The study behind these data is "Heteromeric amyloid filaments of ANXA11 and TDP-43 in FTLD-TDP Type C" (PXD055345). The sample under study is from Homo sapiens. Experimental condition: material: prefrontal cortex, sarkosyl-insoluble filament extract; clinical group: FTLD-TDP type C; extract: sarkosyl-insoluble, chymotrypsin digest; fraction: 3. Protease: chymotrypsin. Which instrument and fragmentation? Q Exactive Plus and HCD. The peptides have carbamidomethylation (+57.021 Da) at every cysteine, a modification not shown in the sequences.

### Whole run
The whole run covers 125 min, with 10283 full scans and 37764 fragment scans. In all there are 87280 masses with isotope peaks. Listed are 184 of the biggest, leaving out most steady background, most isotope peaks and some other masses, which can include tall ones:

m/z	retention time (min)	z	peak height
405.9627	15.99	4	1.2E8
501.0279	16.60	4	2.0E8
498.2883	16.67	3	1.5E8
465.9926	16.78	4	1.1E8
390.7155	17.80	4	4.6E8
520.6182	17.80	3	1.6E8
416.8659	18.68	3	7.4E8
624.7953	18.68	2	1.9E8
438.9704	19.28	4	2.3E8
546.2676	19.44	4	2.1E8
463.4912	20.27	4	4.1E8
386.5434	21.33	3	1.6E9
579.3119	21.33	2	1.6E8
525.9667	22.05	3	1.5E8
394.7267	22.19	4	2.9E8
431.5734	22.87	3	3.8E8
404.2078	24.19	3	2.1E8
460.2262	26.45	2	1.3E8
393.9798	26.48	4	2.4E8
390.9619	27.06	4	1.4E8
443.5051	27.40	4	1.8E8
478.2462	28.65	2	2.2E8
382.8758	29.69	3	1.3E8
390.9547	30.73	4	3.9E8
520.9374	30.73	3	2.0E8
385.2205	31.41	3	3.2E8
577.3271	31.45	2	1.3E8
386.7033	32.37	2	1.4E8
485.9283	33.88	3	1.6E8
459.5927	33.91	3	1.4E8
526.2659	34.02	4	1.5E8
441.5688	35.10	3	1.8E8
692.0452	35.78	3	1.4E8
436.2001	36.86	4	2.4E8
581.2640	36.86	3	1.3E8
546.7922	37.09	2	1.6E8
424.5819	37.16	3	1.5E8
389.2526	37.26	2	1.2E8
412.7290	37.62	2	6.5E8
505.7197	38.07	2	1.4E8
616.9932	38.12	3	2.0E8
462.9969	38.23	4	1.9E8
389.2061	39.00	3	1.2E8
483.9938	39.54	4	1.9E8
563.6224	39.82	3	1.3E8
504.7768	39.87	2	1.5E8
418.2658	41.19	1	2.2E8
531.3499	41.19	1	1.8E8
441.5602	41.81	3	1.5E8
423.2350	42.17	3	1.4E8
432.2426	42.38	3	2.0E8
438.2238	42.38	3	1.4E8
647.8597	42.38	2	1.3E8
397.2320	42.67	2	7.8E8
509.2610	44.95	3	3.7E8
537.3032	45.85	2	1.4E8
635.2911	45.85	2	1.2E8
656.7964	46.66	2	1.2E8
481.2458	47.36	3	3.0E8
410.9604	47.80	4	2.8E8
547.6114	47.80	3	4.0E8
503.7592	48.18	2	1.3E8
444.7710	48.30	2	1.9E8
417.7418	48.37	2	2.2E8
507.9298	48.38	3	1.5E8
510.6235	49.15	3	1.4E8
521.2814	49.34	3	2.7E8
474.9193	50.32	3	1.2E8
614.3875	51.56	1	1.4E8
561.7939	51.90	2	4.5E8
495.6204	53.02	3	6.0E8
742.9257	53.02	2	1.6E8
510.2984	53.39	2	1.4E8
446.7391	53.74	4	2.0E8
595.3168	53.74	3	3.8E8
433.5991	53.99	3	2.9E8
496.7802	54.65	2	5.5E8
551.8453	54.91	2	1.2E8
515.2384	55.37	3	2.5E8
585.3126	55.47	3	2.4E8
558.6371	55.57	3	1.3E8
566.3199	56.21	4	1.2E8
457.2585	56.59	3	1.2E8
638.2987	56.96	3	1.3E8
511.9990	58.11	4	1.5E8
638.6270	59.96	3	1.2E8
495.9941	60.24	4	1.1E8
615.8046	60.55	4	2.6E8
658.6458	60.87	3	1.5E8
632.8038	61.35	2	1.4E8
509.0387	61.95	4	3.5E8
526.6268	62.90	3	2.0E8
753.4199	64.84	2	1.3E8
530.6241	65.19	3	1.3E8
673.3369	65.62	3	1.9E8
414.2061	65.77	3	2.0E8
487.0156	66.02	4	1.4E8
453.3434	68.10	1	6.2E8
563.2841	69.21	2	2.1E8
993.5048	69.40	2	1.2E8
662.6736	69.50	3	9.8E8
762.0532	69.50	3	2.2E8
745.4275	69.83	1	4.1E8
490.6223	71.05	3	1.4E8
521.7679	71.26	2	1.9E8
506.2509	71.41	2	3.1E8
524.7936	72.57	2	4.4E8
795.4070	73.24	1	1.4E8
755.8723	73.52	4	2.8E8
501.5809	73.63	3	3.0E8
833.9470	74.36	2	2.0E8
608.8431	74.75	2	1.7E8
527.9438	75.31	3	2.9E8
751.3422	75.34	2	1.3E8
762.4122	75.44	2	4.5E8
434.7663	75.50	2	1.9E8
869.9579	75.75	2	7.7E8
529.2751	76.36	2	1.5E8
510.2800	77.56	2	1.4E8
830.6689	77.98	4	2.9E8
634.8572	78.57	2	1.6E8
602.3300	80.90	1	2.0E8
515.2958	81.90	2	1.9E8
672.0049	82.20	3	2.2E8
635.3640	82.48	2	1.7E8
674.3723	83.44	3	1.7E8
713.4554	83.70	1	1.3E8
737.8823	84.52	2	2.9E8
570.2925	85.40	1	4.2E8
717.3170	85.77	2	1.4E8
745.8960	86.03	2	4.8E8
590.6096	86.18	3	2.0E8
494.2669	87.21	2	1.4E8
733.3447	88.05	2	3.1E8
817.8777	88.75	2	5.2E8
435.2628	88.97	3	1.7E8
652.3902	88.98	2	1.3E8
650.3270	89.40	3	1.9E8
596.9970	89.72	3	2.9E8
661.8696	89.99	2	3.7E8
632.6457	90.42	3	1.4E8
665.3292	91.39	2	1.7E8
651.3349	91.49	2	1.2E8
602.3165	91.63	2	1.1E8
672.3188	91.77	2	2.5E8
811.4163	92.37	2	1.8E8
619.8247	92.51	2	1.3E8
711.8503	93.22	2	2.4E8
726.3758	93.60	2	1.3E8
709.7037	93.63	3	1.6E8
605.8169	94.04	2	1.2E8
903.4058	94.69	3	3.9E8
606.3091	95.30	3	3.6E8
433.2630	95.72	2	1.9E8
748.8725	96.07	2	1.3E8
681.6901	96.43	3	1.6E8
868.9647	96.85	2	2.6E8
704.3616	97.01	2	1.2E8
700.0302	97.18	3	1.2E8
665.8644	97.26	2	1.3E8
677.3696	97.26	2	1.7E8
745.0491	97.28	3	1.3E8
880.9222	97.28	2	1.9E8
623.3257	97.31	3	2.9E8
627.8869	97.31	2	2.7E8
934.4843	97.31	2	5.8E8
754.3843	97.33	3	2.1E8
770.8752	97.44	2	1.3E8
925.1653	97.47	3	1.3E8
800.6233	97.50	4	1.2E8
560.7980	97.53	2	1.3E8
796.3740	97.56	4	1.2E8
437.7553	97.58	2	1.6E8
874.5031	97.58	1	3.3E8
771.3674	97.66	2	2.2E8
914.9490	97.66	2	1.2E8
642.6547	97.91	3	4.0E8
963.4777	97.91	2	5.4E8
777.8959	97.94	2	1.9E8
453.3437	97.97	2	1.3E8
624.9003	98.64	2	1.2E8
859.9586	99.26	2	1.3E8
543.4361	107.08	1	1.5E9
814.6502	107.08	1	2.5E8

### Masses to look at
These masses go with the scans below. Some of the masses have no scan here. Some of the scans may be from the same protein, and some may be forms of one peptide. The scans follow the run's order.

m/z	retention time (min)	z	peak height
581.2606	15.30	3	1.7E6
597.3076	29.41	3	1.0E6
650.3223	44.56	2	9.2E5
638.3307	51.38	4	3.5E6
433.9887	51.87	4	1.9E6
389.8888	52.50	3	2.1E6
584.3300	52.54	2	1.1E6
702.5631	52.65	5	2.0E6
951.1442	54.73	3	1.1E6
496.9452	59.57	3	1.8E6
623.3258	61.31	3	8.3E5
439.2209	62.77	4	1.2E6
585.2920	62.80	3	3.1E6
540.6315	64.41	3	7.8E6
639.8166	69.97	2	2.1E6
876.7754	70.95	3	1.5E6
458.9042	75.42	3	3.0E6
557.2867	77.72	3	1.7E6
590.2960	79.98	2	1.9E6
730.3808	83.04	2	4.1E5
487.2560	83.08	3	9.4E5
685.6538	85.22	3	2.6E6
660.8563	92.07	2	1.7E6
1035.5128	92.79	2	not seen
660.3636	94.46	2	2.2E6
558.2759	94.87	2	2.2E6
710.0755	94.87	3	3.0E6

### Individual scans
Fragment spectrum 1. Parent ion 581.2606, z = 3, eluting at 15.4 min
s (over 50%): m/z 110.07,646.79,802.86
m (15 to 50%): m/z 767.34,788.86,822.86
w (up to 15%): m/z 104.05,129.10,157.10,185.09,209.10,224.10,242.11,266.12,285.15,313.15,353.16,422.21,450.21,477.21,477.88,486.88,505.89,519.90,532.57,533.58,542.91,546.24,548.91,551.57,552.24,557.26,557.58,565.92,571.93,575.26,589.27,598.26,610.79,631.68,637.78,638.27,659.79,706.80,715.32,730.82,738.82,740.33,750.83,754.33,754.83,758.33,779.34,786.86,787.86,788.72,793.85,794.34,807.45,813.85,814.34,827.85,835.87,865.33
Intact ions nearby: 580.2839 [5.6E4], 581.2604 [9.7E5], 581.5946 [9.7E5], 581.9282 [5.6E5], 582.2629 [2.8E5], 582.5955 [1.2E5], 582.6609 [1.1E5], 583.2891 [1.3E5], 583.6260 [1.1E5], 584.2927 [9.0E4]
Matches: not identified

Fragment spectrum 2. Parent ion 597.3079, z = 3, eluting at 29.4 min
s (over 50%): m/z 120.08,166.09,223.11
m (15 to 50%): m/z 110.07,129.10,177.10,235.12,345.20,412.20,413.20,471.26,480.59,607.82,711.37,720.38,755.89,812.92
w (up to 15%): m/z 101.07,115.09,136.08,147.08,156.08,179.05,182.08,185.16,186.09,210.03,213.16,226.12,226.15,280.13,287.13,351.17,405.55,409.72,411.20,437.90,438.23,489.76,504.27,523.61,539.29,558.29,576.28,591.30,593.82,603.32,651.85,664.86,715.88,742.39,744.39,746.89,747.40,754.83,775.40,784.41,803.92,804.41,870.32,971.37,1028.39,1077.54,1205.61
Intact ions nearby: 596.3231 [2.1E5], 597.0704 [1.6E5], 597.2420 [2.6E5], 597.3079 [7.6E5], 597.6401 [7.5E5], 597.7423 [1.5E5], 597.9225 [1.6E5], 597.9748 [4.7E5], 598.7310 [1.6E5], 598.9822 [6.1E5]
Matches:
  HPKPQQQRDVPQAGGF [90%]
Protein: Plasma membrane calcium-transporting ATPase 3 (ATP2B3, Q16720)
Assignments: immonium Q 101.07, immonium H 110.07, immonium F 120.08, y1 166.09, int(AGG) 186.09, y2 223.11, int(PQ) 226.12, int(PK) 226.15, b2 235.12, y3 280.13, b3-H2O 345.20, y4 351.17, int(PQAGG) 411.20, b9++ 558.29, y6 576.28, parent-H2O+++ 591.30, b10++ 607.82, b12-H2O++ 711.37, b12++ 720.38, b13-H2O++ 746.89, b13-H2O++ iso1 747.40, b13++ 755.89, b14-H2O++ 775.40, b14++ 784.41, b15-H2O++ 803.92, b15-NH3++ 804.41, b15++ 812.92

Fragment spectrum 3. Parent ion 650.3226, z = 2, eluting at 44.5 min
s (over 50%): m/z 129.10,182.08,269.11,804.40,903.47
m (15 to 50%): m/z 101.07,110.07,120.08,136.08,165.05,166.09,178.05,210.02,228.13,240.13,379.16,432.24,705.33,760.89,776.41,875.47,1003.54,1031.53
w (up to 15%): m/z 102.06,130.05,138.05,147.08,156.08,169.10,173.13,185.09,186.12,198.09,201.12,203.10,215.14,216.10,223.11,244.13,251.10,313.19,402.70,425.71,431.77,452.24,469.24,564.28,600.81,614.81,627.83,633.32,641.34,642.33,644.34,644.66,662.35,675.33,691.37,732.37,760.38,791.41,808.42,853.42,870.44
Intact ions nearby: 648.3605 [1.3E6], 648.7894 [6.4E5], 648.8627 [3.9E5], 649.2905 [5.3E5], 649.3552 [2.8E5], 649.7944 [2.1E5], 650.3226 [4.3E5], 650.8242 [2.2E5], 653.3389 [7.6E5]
Matches:
  TTNRMTVVQSY [99%]
Protein: Plasma membrane calcium-transporting ATPase 3 (ATP2B3, Q16720)
Assignments: immonium Q 101.07, immonium Y 136.08, y1 182.08, b2-H2O 185.09, b2 203.10, y2-H2O 251.10, y2 269.11, y3-H2O 379.16, b7++ 402.70, b8++ 452.24, b6 705.33, a7 776.41, b7 804.40, a8 875.47, b8 903.47, b9 1031.53

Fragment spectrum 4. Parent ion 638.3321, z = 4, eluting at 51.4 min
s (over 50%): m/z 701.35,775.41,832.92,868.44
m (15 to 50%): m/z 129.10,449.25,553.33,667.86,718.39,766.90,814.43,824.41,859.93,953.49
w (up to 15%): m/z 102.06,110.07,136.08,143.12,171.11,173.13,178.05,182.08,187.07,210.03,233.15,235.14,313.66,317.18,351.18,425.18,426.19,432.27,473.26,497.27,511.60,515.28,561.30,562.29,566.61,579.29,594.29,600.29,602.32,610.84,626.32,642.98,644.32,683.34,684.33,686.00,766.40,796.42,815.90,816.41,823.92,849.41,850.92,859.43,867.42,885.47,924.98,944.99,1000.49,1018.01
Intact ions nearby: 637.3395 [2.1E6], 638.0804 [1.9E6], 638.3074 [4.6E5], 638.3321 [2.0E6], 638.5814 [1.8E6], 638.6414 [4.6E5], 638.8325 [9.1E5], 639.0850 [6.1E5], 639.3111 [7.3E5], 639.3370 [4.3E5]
Matches:
  KTSPTEGLADNTNDLEKRRQIY at M+1 [99%]
Protein: Plasma membrane calcium-transporting ATPase 3 (ATP2B3, Q16720)
Assignments: immonium E 102.06, immonium Y 136.08, int(GL-CO) 143.12, int(GL) 171.11, y1 182.08, int(EG) 187.07, b6-H2O++ 313.66, b3 317.18, b7++ 351.18, y6++ 432.27, b5-H2O 497.27, b5 515.28, y8++ 553.33, y14+++ 579.29, y9-NH3++ 602.32, y9++ 610.84, b6-H2O 626.32, b6 644.32, y10++ 667.86, b7-H2O 683.34, b7 701.35, y11++ 718.39, y12-H2O++ 766.40, y12-NH3++ 766.90, y12++ 775.41, b8-H2O 796.42, b8 814.43, y13-H2O++ 823.92, y13-NH3++ 824.41, y13++ 832.92, y14-H2O++ 859.43, y14-NH3++ 859.93, y14++ 868.44, b9 885.47, y15++ 924.98, y16-NH3++ 944.99, y16++ 953.49, b10 1000.49, y17++ 1018.01

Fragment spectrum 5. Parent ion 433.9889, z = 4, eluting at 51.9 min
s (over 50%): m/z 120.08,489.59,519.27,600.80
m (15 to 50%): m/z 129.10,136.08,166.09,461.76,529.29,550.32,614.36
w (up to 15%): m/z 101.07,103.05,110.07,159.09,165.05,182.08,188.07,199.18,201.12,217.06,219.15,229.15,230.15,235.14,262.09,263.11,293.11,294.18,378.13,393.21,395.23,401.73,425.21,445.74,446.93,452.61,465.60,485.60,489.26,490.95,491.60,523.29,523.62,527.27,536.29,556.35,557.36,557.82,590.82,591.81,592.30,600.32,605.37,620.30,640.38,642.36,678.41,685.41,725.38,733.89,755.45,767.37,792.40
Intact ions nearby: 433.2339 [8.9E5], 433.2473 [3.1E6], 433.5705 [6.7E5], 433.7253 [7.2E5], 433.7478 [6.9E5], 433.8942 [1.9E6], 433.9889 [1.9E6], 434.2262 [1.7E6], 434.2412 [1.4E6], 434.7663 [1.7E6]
Matches:
  FDDKKALRDNRIEL [90%]
Protein: Cell adhesion molecule 2 (CADM2, Q8N3J6)
Assignments: immonium F 120.08, b3 378.13, y11+++ 452.61, y12+++ 490.95, b12+++ 491.60, y13+++ 529.29, y9++ 550.32, y10++ 614.36, y11++ 678.41

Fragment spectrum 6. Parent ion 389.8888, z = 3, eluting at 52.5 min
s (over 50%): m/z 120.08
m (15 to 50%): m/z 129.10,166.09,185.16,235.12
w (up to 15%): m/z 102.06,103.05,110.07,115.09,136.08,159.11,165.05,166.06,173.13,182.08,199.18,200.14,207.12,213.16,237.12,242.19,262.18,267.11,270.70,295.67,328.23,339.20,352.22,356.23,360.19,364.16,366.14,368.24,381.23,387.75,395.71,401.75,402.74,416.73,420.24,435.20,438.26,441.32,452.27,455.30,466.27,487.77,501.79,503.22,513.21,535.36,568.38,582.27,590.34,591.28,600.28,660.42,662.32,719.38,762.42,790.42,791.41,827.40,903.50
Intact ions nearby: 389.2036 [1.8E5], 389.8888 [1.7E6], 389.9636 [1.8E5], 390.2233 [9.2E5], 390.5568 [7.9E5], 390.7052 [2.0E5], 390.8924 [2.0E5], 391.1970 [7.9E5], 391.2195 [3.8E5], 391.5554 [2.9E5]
Matches:
  VLKNIPHEAF [99%]
Protein: 4'-phosphopantetheine phosphatase (PANK4, Q9NVE7)
Assignments: immonium E 102.06, immonium H 110.07, immonium F 120.08, y1 166.09, a2 185.16, int(PH-CO) 207.12, b2 213.16, int(PH) 235.12, y2 237.12, int(LK) 242.19, int(HE) 267.11, int(LKN) 356.23, int(PHE) 364.16, b7++ 401.75, int(PHEA) 435.20, b4 455.30, b8++ 466.27, b9++ 501.79, b5 568.38, y5-H2O 582.27, y5 600.28, y7 827.40

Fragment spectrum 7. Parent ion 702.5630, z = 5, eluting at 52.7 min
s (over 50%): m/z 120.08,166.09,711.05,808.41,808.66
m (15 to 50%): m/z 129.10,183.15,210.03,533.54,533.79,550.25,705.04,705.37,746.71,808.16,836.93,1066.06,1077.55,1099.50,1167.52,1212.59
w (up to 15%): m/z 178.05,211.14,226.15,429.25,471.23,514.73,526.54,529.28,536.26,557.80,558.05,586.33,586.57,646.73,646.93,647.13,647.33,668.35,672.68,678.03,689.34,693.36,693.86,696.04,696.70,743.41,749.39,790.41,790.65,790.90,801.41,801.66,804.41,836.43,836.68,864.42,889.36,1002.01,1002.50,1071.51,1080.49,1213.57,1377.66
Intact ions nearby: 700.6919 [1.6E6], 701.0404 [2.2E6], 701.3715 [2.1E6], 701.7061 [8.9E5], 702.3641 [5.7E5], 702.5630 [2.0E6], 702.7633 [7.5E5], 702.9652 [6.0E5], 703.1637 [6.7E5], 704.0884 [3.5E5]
Matches:
  KPSNKVVQTDETARKPDHVPISSEDERNAIF at M+1 [90%]
Protein: Ubiquitin-like modifier-activating enzyme 6 (UBA6, A0AVT1)
Assignments: immonium F 120.08, y1 166.09, b2 226.15, int(ERNA) 471.23, b18+++ 678.03, y12++ 689.34, b19+++ 711.05, y6 749.39, y21+++ 804.41, y7 864.42, b19++ 1066.06, y9 1080.49, y10 1167.52, y12 1377.66

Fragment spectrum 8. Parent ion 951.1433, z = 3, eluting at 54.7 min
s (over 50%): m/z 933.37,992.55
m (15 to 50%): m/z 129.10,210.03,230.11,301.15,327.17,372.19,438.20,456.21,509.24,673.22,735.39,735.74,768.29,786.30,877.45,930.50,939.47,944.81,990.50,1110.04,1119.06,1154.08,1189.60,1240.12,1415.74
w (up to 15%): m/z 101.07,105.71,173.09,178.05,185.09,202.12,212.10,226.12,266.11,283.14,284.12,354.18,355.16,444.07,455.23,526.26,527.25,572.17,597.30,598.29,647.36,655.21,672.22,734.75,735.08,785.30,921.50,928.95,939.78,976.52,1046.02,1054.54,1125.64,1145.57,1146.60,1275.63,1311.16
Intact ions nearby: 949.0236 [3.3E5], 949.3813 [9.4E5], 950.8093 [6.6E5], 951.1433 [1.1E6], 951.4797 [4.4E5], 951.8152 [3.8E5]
Matches:
  QTAATAAQQGGQANHPTAAVVTEKQQML at M+1 [90%]
Protein: Signal transducer and activator of transcription 3 (STAT3, P40763)
Assignments: a1 101.07, int(TA) 173.09, a2 202.12, b2-H2O 212.10, b2 230.11, b3-H2O 283.14, b3-NH3 284.12, b3 301.15, b4-H2O 354.18, b4-NH3 355.16, b4 372.19, b5-H2O 455.23, b5-NH3 456.21, b6-H2O 526.26, b6-NH3 527.25, b7-H2O 597.30, b7-NH3 598.29, y5 647.36, y7 877.45, b20-H2O++ 928.95, parent-H2O+++ 944.81, y8 976.52, y19++ 990.50, y20-NH3++ 1046.02, y20++ 1054.54, y21-NH3++ 1110.04, y22-NH3++ 1145.57, y10 1146.60, y22++ 1154.08, y23++ 1189.60, y24++ 1240.12, y25++ 1275.63, y26++ 1311.16, y13 1415.74

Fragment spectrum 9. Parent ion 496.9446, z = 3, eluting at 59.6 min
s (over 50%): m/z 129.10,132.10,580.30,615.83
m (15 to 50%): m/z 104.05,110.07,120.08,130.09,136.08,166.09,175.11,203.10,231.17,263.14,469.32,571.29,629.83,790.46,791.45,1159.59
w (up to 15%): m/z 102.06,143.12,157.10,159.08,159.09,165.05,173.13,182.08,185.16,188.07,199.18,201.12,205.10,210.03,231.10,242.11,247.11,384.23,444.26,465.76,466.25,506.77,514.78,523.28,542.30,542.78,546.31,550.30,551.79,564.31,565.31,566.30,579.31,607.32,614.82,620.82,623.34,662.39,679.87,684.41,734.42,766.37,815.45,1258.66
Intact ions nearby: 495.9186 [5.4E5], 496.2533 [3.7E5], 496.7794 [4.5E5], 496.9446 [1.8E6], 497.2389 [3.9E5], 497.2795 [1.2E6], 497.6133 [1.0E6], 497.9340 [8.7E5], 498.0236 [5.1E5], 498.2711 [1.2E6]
Matches:
  KRLQSAMTEGGVVL [99%]
Protein: Large ribosomal subunit protein uL18m (MRPL18, Q9H0U6)
Assignments: immonium E 102.06, immonium M 104.05, y1 132.10, y2 231.17, b9++ 523.28, b10-H2O++ 542.78, b10++ 551.79, b11-H2O++ 571.29, b11++ 580.30, b12-H2O++ 620.82, b12++ 629.83, b6 684.41, b7 815.45, b11 1159.59, b12 1258.66

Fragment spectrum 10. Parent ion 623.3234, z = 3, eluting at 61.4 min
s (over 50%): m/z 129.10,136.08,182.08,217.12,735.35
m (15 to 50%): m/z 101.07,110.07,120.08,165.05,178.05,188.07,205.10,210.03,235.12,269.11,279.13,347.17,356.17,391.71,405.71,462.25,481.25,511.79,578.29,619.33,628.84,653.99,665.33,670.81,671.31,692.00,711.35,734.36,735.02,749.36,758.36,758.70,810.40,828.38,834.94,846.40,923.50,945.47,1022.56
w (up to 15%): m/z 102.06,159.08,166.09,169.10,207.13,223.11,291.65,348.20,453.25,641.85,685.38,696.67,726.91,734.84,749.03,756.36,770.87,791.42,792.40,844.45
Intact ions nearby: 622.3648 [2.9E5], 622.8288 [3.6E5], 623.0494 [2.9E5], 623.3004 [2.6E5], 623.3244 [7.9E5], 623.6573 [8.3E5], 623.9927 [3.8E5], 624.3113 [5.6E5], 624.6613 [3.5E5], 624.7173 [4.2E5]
Matches:
  GTKGHTEVIVPHLTESY [99%]
Protein: Ubiquitin-like modifier-activating enzyme 6 (UBA6, A0AVT1)
Assignments: immonium E 102.06, immonium H 110.07, immonium Y 136.08, b2 159.08, y1 182.08, int(PH-CO) 207.13, int(PH) 235.12, y2 269.11, b6++ 291.65, b7-H2O++ 347.17, int(PHL) 348.20, b7++ 356.17, b8++ 405.71, b9++ 462.25, b5 481.25, b10++ 511.79, int(PHLTE) 578.29, b12++ 628.84, int(PHLTES) 665.33, b13++ 685.38, b7 711.35, b14-H2O++ 726.91, b15-H2O++ 791.42, b8-H2O 792.40, b8 810.40, y7-H2O 828.38, b16-H2O++ 834.94, y7 846.40, b9 923.50, y8 945.47, b10 1022.56

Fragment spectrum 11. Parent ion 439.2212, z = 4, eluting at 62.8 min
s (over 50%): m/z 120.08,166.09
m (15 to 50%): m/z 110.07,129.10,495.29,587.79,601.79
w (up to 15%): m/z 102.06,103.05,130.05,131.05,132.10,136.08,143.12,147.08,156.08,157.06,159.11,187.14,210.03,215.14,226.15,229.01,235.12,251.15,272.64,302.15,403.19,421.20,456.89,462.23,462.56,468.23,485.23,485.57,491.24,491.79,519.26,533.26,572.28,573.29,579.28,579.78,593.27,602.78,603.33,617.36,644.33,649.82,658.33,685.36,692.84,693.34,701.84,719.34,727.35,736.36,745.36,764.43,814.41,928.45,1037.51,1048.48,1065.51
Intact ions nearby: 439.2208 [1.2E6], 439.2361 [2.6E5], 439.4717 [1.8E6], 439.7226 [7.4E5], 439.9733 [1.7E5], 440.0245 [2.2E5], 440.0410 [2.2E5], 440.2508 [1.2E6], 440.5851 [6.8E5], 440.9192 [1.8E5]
Matches:
  NDRSVLENHHISSVF [99%]
Protein: Dual specificity calcium/calmodulin-dependent 3',5'-cyclic nucleotide phosphodiesterase 1B (PDE1B, Q01064)
Assignments: immonium E 102.06, immonium H 110.07, immonium F 120.08, y1 166.09, int(HI) 251.15, y8-NH3++ 462.23, b12+++ 468.23, b9++ 533.26, b5 572.28, b10-NH3++ 593.27, b10++ 601.79, b11-NH3++ 649.82, b11++ 658.33, b6 685.36, b12-H2O++ 692.84, b12-H2O++ iso1 693.34, b12++ 701.84, b13-H2O++ 736.36, b13++ 745.36, b7 814.41, b8 928.45, a9 1037.51, b9-NH3 1048.48, b9 1065.51

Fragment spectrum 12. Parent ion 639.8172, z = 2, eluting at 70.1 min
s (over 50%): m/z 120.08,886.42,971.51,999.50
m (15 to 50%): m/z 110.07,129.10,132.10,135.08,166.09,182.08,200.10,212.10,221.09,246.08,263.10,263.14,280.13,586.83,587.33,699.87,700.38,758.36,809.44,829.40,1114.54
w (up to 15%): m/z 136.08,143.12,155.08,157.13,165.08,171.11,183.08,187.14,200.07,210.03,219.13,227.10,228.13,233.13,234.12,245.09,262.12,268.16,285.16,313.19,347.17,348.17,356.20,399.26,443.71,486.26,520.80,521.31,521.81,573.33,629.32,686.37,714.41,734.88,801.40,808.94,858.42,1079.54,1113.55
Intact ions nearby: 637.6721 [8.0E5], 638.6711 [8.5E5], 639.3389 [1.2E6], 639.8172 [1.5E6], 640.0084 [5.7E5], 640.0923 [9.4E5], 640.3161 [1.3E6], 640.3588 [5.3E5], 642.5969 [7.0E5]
Matches:
  AQRCLEAGINF [99%]
Protein: Large ribosomal subunit protein uL18m (MRPL18, Q9H0U6)
Assignments: immonium F 120.08, int(GI-CO) 143.12, y1 166.09, int(GI) 171.11, b2-NH3 183.08, b2 200.10, int(IN) 228.13, y2-H2O 262.12, y2-NH3 263.10, y2 280.13, int(GIN) 285.16, b8++ 443.71, b5 629.32, b6 758.36, a7 801.40, b7 829.40, b8 886.42, a9 971.51, b9 999.50, y9 1079.54, b10 1113.55

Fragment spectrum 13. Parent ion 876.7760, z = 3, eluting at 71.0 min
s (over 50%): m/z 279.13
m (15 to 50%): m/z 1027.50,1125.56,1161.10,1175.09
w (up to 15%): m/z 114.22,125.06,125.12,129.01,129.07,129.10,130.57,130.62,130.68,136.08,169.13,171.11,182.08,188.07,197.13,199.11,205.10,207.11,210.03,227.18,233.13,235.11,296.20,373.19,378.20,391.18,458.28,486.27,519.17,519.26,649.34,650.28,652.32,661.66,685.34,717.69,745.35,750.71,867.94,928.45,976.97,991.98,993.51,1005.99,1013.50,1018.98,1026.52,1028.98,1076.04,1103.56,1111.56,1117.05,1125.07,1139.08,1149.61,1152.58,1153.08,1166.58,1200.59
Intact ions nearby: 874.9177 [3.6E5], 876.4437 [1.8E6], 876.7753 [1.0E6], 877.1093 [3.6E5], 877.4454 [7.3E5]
Matches:
  TPSLSETVNRDGPRQDTQAPVVPY at M+1 [90%]
Protein: Nuclear pore complex protein Nup205 (NUP205, Q92621)
Assignments: immonium Y 136.08, int(PV-CO) 169.13, a2 171.11, y1 182.08, int(PV) 197.13, b2 199.11, y2 279.13, int(PVV) 296.20, y3 378.20, b18++ 991.98, b19-NH3++ 1018.98, b19++ 1027.50, b21-NH3++ 1117.05, b21++ 1125.56, b22-NH3++ 1166.58, b22++ 1175.09, b11 1200.59

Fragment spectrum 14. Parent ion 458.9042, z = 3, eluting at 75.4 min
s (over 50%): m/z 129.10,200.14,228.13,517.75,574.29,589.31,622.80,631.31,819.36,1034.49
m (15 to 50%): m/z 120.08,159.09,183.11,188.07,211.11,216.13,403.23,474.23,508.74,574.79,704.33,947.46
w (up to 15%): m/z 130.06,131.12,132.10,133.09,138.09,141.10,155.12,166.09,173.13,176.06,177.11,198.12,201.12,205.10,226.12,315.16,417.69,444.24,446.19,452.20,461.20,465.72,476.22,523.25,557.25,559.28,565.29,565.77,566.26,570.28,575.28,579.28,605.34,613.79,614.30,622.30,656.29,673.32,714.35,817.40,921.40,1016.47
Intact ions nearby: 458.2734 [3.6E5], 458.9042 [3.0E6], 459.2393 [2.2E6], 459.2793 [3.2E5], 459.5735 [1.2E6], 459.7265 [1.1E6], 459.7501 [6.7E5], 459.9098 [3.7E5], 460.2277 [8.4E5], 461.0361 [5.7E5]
Matches:
  INLSKDDWRDL [99%]
Protein: Dual specificity calcium/calmodulin-dependent 3',5'-cyclic nucleotide phosphodiesterase 1A (PDE1A, P54750)
Assignments: y1 132.10, immonium W 159.09, int(LS-CO) 173.13, int(LS-H2O) 183.11, int(SK-H2O) 198.12, a2 200.14, int(LS) 201.12, b2-NH3 211.11, int(SK) 216.13, b2 228.13, int(NLS) 315.16, y3 403.23, int(SKDD) 446.19, y7-NH3++ 465.72, y7++ 474.23, y8-H2O++ 508.74, y8++ 517.75, y9-H2O++ 565.29, y9++ 574.29, y4 589.31, b10-NH3++ 613.79, b10-NH3++ iso1 614.30, b10++ 622.30, y10-NH3++ 622.80, y10++ 631.31, y5 704.33, y6 819.36, y7 947.46, y8 1034.49

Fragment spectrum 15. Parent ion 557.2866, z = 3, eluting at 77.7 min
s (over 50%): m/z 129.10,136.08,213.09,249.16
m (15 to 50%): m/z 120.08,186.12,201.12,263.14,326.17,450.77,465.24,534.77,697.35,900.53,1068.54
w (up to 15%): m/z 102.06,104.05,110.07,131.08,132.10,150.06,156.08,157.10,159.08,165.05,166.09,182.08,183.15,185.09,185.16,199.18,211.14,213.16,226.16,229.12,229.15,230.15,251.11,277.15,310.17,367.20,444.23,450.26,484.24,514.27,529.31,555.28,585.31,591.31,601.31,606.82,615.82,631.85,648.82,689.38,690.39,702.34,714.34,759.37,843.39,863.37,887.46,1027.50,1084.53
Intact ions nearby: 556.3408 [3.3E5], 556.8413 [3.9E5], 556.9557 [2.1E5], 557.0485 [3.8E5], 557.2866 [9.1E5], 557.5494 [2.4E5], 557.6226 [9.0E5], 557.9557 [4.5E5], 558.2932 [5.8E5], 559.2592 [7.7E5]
Matches:
  LYPDIPKEEAFGKY [99%]
Protein: Signal transducer and activator of transcription 3 (STAT3, P40763)
Assignments: immonium E 102.06, immonium F 120.08, immonium Y 136.08, y1 182.08, a2 249.16, b2 277.15, y2 310.17, int(PDI) 326.17, y3 367.20, y12+++ 465.24, y4 514.27, y9++ 534.77, int(PKEEA) 555.28, y5 585.31, y10++ 591.31, y11++ 648.82, y12++ 697.35, y6 714.34, y7 843.39, y9 1068.54

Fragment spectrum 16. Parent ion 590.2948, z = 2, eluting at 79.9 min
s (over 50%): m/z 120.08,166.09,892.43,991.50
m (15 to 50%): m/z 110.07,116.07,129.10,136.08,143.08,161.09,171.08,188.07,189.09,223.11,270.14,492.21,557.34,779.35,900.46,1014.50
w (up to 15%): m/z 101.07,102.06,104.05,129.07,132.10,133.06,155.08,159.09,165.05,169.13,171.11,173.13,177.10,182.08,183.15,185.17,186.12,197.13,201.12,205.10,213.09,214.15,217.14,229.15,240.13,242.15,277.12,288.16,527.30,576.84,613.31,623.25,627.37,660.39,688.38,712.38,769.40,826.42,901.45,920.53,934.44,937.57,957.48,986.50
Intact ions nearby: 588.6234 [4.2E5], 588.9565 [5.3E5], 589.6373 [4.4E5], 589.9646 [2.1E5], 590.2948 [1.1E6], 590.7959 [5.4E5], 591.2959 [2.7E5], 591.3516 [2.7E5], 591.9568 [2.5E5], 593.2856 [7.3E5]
Matches:
  STVIRMPDGGF [99%]
Protein: Plasma membrane calcium-transporting ATPase 3 (ATP2B3, Q16720)
Assignments: immonium M 104.05, immonium F 120.08, a2 161.09, y1 166.09, b2-H2O 171.08, int(TV-CO) 173.13, b2 189.09, int(TV) 201.12, y2-H2O 205.10, int(PD) 213.09, y2 223.11, b3-H2O 270.14, b3 288.16, y5 492.21, b5 557.34, y6 623.25, a6 660.39, b6 688.38, y7 779.35, y8 892.43, b8 900.46, b9 957.48, y9 991.50, b10 1014.50

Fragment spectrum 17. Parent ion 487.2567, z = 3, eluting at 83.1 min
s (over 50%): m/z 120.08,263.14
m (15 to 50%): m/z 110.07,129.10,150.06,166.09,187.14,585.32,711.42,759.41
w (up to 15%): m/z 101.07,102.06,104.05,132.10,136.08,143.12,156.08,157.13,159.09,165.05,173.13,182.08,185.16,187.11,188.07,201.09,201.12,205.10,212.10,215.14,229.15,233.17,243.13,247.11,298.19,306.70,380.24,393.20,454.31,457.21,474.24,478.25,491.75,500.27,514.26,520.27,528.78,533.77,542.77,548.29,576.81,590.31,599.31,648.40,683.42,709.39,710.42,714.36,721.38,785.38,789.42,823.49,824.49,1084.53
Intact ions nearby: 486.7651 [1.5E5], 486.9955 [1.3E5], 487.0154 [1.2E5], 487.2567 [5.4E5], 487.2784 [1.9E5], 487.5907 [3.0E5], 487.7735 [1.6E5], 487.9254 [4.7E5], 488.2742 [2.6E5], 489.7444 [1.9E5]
Matches:
  RQGDKEAELGLPF [99%]
Protein: Dual specificity calcium/calmodulin-dependent 3',5'-cyclic nucleotide phosphodiesterase 1B (PDE1B, Q01064)
Assignments: immonium Q 101.07, immonium E 102.06, immonium F 120.08, y1 166.09, y2 263.14, b7++ 393.20, b4 457.21, b9++ 514.26, b10-H2O++ 533.77, b10++ 542.77, b5 585.32, b11-H2O++ 590.31, b11++ 599.31, b6 714.36, b7 785.38, b10 1084.53

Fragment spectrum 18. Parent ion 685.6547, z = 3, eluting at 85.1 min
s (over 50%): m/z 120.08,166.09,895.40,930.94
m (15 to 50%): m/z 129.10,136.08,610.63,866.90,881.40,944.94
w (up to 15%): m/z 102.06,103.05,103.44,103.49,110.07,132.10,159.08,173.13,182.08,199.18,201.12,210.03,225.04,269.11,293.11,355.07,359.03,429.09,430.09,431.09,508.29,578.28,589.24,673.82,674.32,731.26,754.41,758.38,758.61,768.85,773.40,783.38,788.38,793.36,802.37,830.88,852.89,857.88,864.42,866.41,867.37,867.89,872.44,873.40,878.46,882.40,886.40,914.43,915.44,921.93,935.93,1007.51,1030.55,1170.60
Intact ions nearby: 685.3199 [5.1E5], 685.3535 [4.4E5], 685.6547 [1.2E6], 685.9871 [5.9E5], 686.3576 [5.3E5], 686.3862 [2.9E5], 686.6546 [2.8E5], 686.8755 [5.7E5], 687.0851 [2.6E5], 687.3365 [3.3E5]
Matches:
  EGMRDCINTIRQEEGVF at M+1 [90%]
Protein: Mitochondrial outer membrane protein SLC25A46 (SLC25A46, Q96AG3)
Assignments: a1 102.06, immonium F 120.08, a2 159.08, y1 166.09, b5 589.24, b11++ 673.82, b11++ iso1 674.32, b6-H2O 731.26, b13-H2O++ 793.36, b13++ 802.37, b14-H2O++ 857.88, y7 864.42, b14++ 866.90, b15-H2O++ 886.40, b15++ 895.40, b16-H2O++ 935.93, b16++ 944.94

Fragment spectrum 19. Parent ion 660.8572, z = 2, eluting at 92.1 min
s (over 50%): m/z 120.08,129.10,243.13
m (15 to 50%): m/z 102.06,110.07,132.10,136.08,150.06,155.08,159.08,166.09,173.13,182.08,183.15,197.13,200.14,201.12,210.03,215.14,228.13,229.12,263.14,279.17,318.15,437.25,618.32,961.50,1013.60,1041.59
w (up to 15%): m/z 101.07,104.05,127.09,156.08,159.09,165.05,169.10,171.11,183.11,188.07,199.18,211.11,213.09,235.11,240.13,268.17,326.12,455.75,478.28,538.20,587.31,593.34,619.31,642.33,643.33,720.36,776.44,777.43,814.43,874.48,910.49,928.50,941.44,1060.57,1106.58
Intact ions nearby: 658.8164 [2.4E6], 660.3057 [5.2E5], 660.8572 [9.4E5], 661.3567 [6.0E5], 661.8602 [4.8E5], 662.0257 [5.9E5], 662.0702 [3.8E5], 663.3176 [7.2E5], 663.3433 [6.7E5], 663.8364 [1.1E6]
Matches:
  INLTKDEFVEL [99%]
Protein: Dual specificity calcium/calmodulin-dependent 3',5'-cyclic nucleotide phosphodiesterase 1B (PDE1B, Q01064)
Assignments: immonium E 102.06, immonium F 120.08, y1 132.10, a2 200.14, b2-NH3 211.11, b2 228.13, y2-H2O 243.13, y5-H2O 618.32, b7 814.43, b8 961.50, b9 1060.57

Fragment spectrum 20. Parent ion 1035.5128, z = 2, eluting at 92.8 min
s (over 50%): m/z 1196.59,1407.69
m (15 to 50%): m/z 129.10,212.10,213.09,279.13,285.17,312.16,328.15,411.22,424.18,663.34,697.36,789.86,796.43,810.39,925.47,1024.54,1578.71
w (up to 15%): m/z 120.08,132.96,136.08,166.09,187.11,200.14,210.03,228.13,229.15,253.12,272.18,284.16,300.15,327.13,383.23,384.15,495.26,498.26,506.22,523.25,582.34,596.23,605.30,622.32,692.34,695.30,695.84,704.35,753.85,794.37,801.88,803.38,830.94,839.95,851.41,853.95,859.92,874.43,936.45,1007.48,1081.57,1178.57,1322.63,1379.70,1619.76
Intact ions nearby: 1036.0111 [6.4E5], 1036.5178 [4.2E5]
Matches:
  RQPSLDVEVGDPNPDVVSF [99%]
Protein: Dual specificity calcium/calmodulin-dependent 3',5'-cyclic nucleotide phosphodiesterase 1B (PDE1B, Q01064)
Assignments: immonium F 120.08, y1 166.09, int(VS) 187.11, int(PN) 212.10, int(DP) 213.09, y2 253.12, b2 285.17, int(PDV) 312.16, int(DPN) 327.13, int(GDPN) 384.15, int(PDVV) 411.22, int(DPNP) 424.18, int(PDVVS) 498.26, int(PNPDV) 523.25, b5 582.34, int(PNPDVV) 622.32, y6 663.34, b13-NH3++ 695.84, b6 697.36, b13++ 704.35, b7 796.43, b15-NH3++ 801.88, b15++ 810.39, b16-NH3++ 851.41, b16++ 859.92, y8 874.43, b8 925.47, b9 1024.54, b10 1081.57, b11-H2O 1178.57, b11 1196.59, b13 1407.69, b15 1619.76

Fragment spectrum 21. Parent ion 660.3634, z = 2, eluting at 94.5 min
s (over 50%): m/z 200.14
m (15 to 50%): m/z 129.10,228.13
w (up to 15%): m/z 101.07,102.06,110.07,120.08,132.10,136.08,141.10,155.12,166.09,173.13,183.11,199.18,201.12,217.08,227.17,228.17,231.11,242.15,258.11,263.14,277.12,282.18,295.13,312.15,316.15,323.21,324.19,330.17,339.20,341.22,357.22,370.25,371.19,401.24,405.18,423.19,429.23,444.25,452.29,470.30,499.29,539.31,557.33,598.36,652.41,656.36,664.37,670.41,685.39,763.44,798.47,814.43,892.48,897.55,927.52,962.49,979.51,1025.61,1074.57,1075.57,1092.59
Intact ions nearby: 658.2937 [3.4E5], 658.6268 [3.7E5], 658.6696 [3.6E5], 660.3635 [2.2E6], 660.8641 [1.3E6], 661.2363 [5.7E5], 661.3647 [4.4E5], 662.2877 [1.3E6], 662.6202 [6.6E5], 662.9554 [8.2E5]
Matches:
  NILSEVKIQEF [99%]
Protein: Ubiquitin-like modifier-activating enzyme 6 (UBA6, A0AVT1)
Assignments: immonium Q 101.07, immonium E 102.06, immonium F 120.08, y1 166.09, int(LS-CO) 173.13, int(LS-H2O) 183.11, int(IL-CO) 199.18, a2 200.14, int(LS) 201.12, int(SE) 217.08, int(IL) 227.17, b2 228.13, int(IQ) 242.15, int(QE) 258.11, y2-H2O 277.12, y2 295.13, int(LSE-H2O) 312.15, int(SEV) 316.15, b3-H2O 323.21, b3-NH3 324.19, int(LSE) 330.17, int(EVK-H2O) 339.20, b3 341.22, int(EVK) 357.22, int(KIQ) 370.25, int(IQE) 371.19, y3-H2O 405.18, y3 423.19, int(LSEV) 429.23, int(SEVK) 444.25, int(EVKI) 470.30, int(KIQE) 499.29, b6 656.36, y5 664.37, y6 763.44, y7 892.48, b8 897.55, y8 979.51, b9 1025.61, y9-NH3 1075.57, y9 1092.59

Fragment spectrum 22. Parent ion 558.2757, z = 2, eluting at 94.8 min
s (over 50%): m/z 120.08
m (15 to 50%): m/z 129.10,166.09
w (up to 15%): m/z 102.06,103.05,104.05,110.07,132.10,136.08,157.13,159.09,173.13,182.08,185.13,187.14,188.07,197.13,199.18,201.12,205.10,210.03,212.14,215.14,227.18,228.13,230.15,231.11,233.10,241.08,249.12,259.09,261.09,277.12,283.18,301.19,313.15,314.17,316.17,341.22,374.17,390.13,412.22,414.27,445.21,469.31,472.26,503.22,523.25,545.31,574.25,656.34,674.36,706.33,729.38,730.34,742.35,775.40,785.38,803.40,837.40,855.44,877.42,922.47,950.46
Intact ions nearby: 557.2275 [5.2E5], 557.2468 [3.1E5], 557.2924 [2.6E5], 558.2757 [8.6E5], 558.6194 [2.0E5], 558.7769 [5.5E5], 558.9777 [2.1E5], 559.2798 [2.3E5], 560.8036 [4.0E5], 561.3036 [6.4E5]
Matches:
  TKALMEEFF [99%]
Protein: Dual specificity calcium/calmodulin-dependent 3',5'-cyclic nucleotide phosphodiesterase 1B (PDE1B, Q01064)
Assignments: immonium E 102.06, immonium M 104.05, immonium F 120.08, int(AL-CO) 157.13, y1 166.09, int(AL) 185.13, b2-H2O 212.14, b2 230.15, int(ME-CO) 233.10, int(EE-H2O) 241.08, int(EF-CO) 249.12, int(EE) 259.09, int(ME) 261.09, int(EF) 277.12, b3-H2O 283.18, b3 301.19, y2 313.15, int(ALM) 316.17, int(LME) 374.17, int(MEE) 390.13, b4 414.27, int(ALME) 445.21, int(LMEE) 503.22, b5 545.31, b6-H2O 656.34, b6 674.36, a7 775.40, b7-H2O 785.38, b7 803.40, a8 922.47, b8 950.46

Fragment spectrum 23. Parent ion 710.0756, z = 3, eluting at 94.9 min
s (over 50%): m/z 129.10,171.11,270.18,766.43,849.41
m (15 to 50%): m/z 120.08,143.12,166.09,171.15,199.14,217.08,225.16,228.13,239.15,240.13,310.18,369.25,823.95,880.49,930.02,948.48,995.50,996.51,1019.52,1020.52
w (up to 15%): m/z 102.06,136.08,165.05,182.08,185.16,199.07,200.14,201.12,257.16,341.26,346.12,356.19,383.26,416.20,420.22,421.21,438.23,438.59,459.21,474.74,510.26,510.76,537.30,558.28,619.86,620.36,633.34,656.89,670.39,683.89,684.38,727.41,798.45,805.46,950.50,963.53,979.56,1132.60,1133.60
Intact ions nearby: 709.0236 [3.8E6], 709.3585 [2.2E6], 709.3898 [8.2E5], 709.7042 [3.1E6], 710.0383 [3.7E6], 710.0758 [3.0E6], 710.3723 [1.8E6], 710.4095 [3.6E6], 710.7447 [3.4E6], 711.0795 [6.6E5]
Matches:
  VAVVIDPTRTISAGKVNLGAF [90%]
Protein: COP9 signalosome complex subunit 5 (COPS5, Q92905)
Assignments: immonium F 120.08, a2 143.12, y1 166.09, b2 171.11, int(AGK) 257.16, b3 270.18, a4 341.26, int(NLGA) 356.19, b4 369.25, int(AVVI) 383.26, y15++ 766.43, y8 805.46, y16++ 823.95, y17++ 880.49, y18++ 930.02, y10 963.53, y19++ 979.56
Likely co-fragmented peptide: RAYLESEVAISEELVQKY (3+), giving y1 182.08, y2 310.18, y3 438.23, y4 537.30, b5 633.34, b7 849.41, b8 948.48, y8 995.50, b9 1019.52, b10 1132.60

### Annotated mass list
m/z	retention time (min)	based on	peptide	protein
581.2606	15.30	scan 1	unassigned	-
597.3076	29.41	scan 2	HPKPQQQRDVPQAGGF	ATP2B3
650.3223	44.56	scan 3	TTNRMTVVQSY	ATP2B3
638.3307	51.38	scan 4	KTSPTEGLADNTNDLEKRRQIY at M+1	ATP2B3
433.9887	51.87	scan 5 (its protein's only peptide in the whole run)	FDDKKALRDNRIEL	CADM2 (rests on one peptide)
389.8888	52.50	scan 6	VLKNIPHEAF	PANK4
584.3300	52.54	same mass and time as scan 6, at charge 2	VLKNIPHEAF	PANK4
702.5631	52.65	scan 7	KPSNKVVQTDETARKPDHVPISSEDERNAIF at M+1	UBA6
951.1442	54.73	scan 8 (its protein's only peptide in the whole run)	QTAATAAQQGGQANHPTAAVVTEKQQML at M+1	STAT3 (rests on one peptide)
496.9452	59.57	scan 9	KRLQSAMTEGGVVL	MRPL18
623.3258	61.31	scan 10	GTKGHTEVIVPHLTESY	UBA6
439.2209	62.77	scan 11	NDRSVLENHHISSVF	PDE1B
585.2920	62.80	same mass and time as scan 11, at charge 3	NDRSVLENHHISSVF	PDE1B
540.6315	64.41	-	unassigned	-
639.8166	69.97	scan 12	AQRCLEAGINF	MRPL18
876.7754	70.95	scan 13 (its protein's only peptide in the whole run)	TPSLSETVNRDGPRQDTQAPVVPY at M+1	NUP205 (rests on one peptide)
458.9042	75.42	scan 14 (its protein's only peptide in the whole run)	INLSKDDWRDL	PDE1A (rests on one peptide)
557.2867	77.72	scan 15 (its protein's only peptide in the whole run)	LYPDIPKEEAFGKY	STAT3 (rests on one peptide)
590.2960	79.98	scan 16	STVIRMPDGGF	ATP2B3
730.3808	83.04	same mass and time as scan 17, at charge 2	RQGDKEAELGLPF	PDE1B
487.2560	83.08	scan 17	RQGDKEAELGLPF	PDE1B
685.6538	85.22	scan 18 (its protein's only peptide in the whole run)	EGMRDCINTIRQEEGVF at M+1	SLC25A46 (rests on one peptide)
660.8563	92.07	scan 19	INLTKDEFVEL	PDE1B
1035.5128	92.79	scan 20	RQPSLDVEVGDPNPDVVSF	PDE1B
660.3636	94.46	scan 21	NILSEVKIQEF	UBA6
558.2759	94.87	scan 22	TKALMEEFF	PDE1B
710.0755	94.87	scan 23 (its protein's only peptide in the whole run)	VAVVIDPTRTISAGKVNLGAF	COPS5 (rests on one peptide)

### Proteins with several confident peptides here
- Scans 2, 3, 4 and 16: 4 peptides of Plasma membrane calcium-transporting ATPase 3 (ATP2B3, Q16720). These scans cover residues 12-27, 64-85, 479-489 and 584-594 of its 1220 residues.
- Scans 7, 10 and 21: 3 peptides of Ubiquitin-like modifier-activating enzyme 6 (UBA6, A0AVT1). These scans cover residues 595-611 and 785-826 of its 1052 residues.
- Scans 8 and 15: 2 peptides of Signal transducer and activator of transcription 3 (STAT3, P40763). These scans cover residues 117-144 and 673-686 of its 770 residues.
- Scans 9 and 12: 2 peptides of Large ribosomal subunit protein uL18m (MRPL18, Q9H0U6). These scans cover residues 133-143 and 159-172 of its 180 residues.
- Scans 11, 17, 19, 20 and 22: 5 peptides of Dual specificity calcium/calmodulin-dependent 3',5'-cyclic nucleotide phosphodiesterase 1B (PDE1B, Q01064). These scans cover residues 287-301, 313-323, 385-406 and 463-481 of its 536 residues.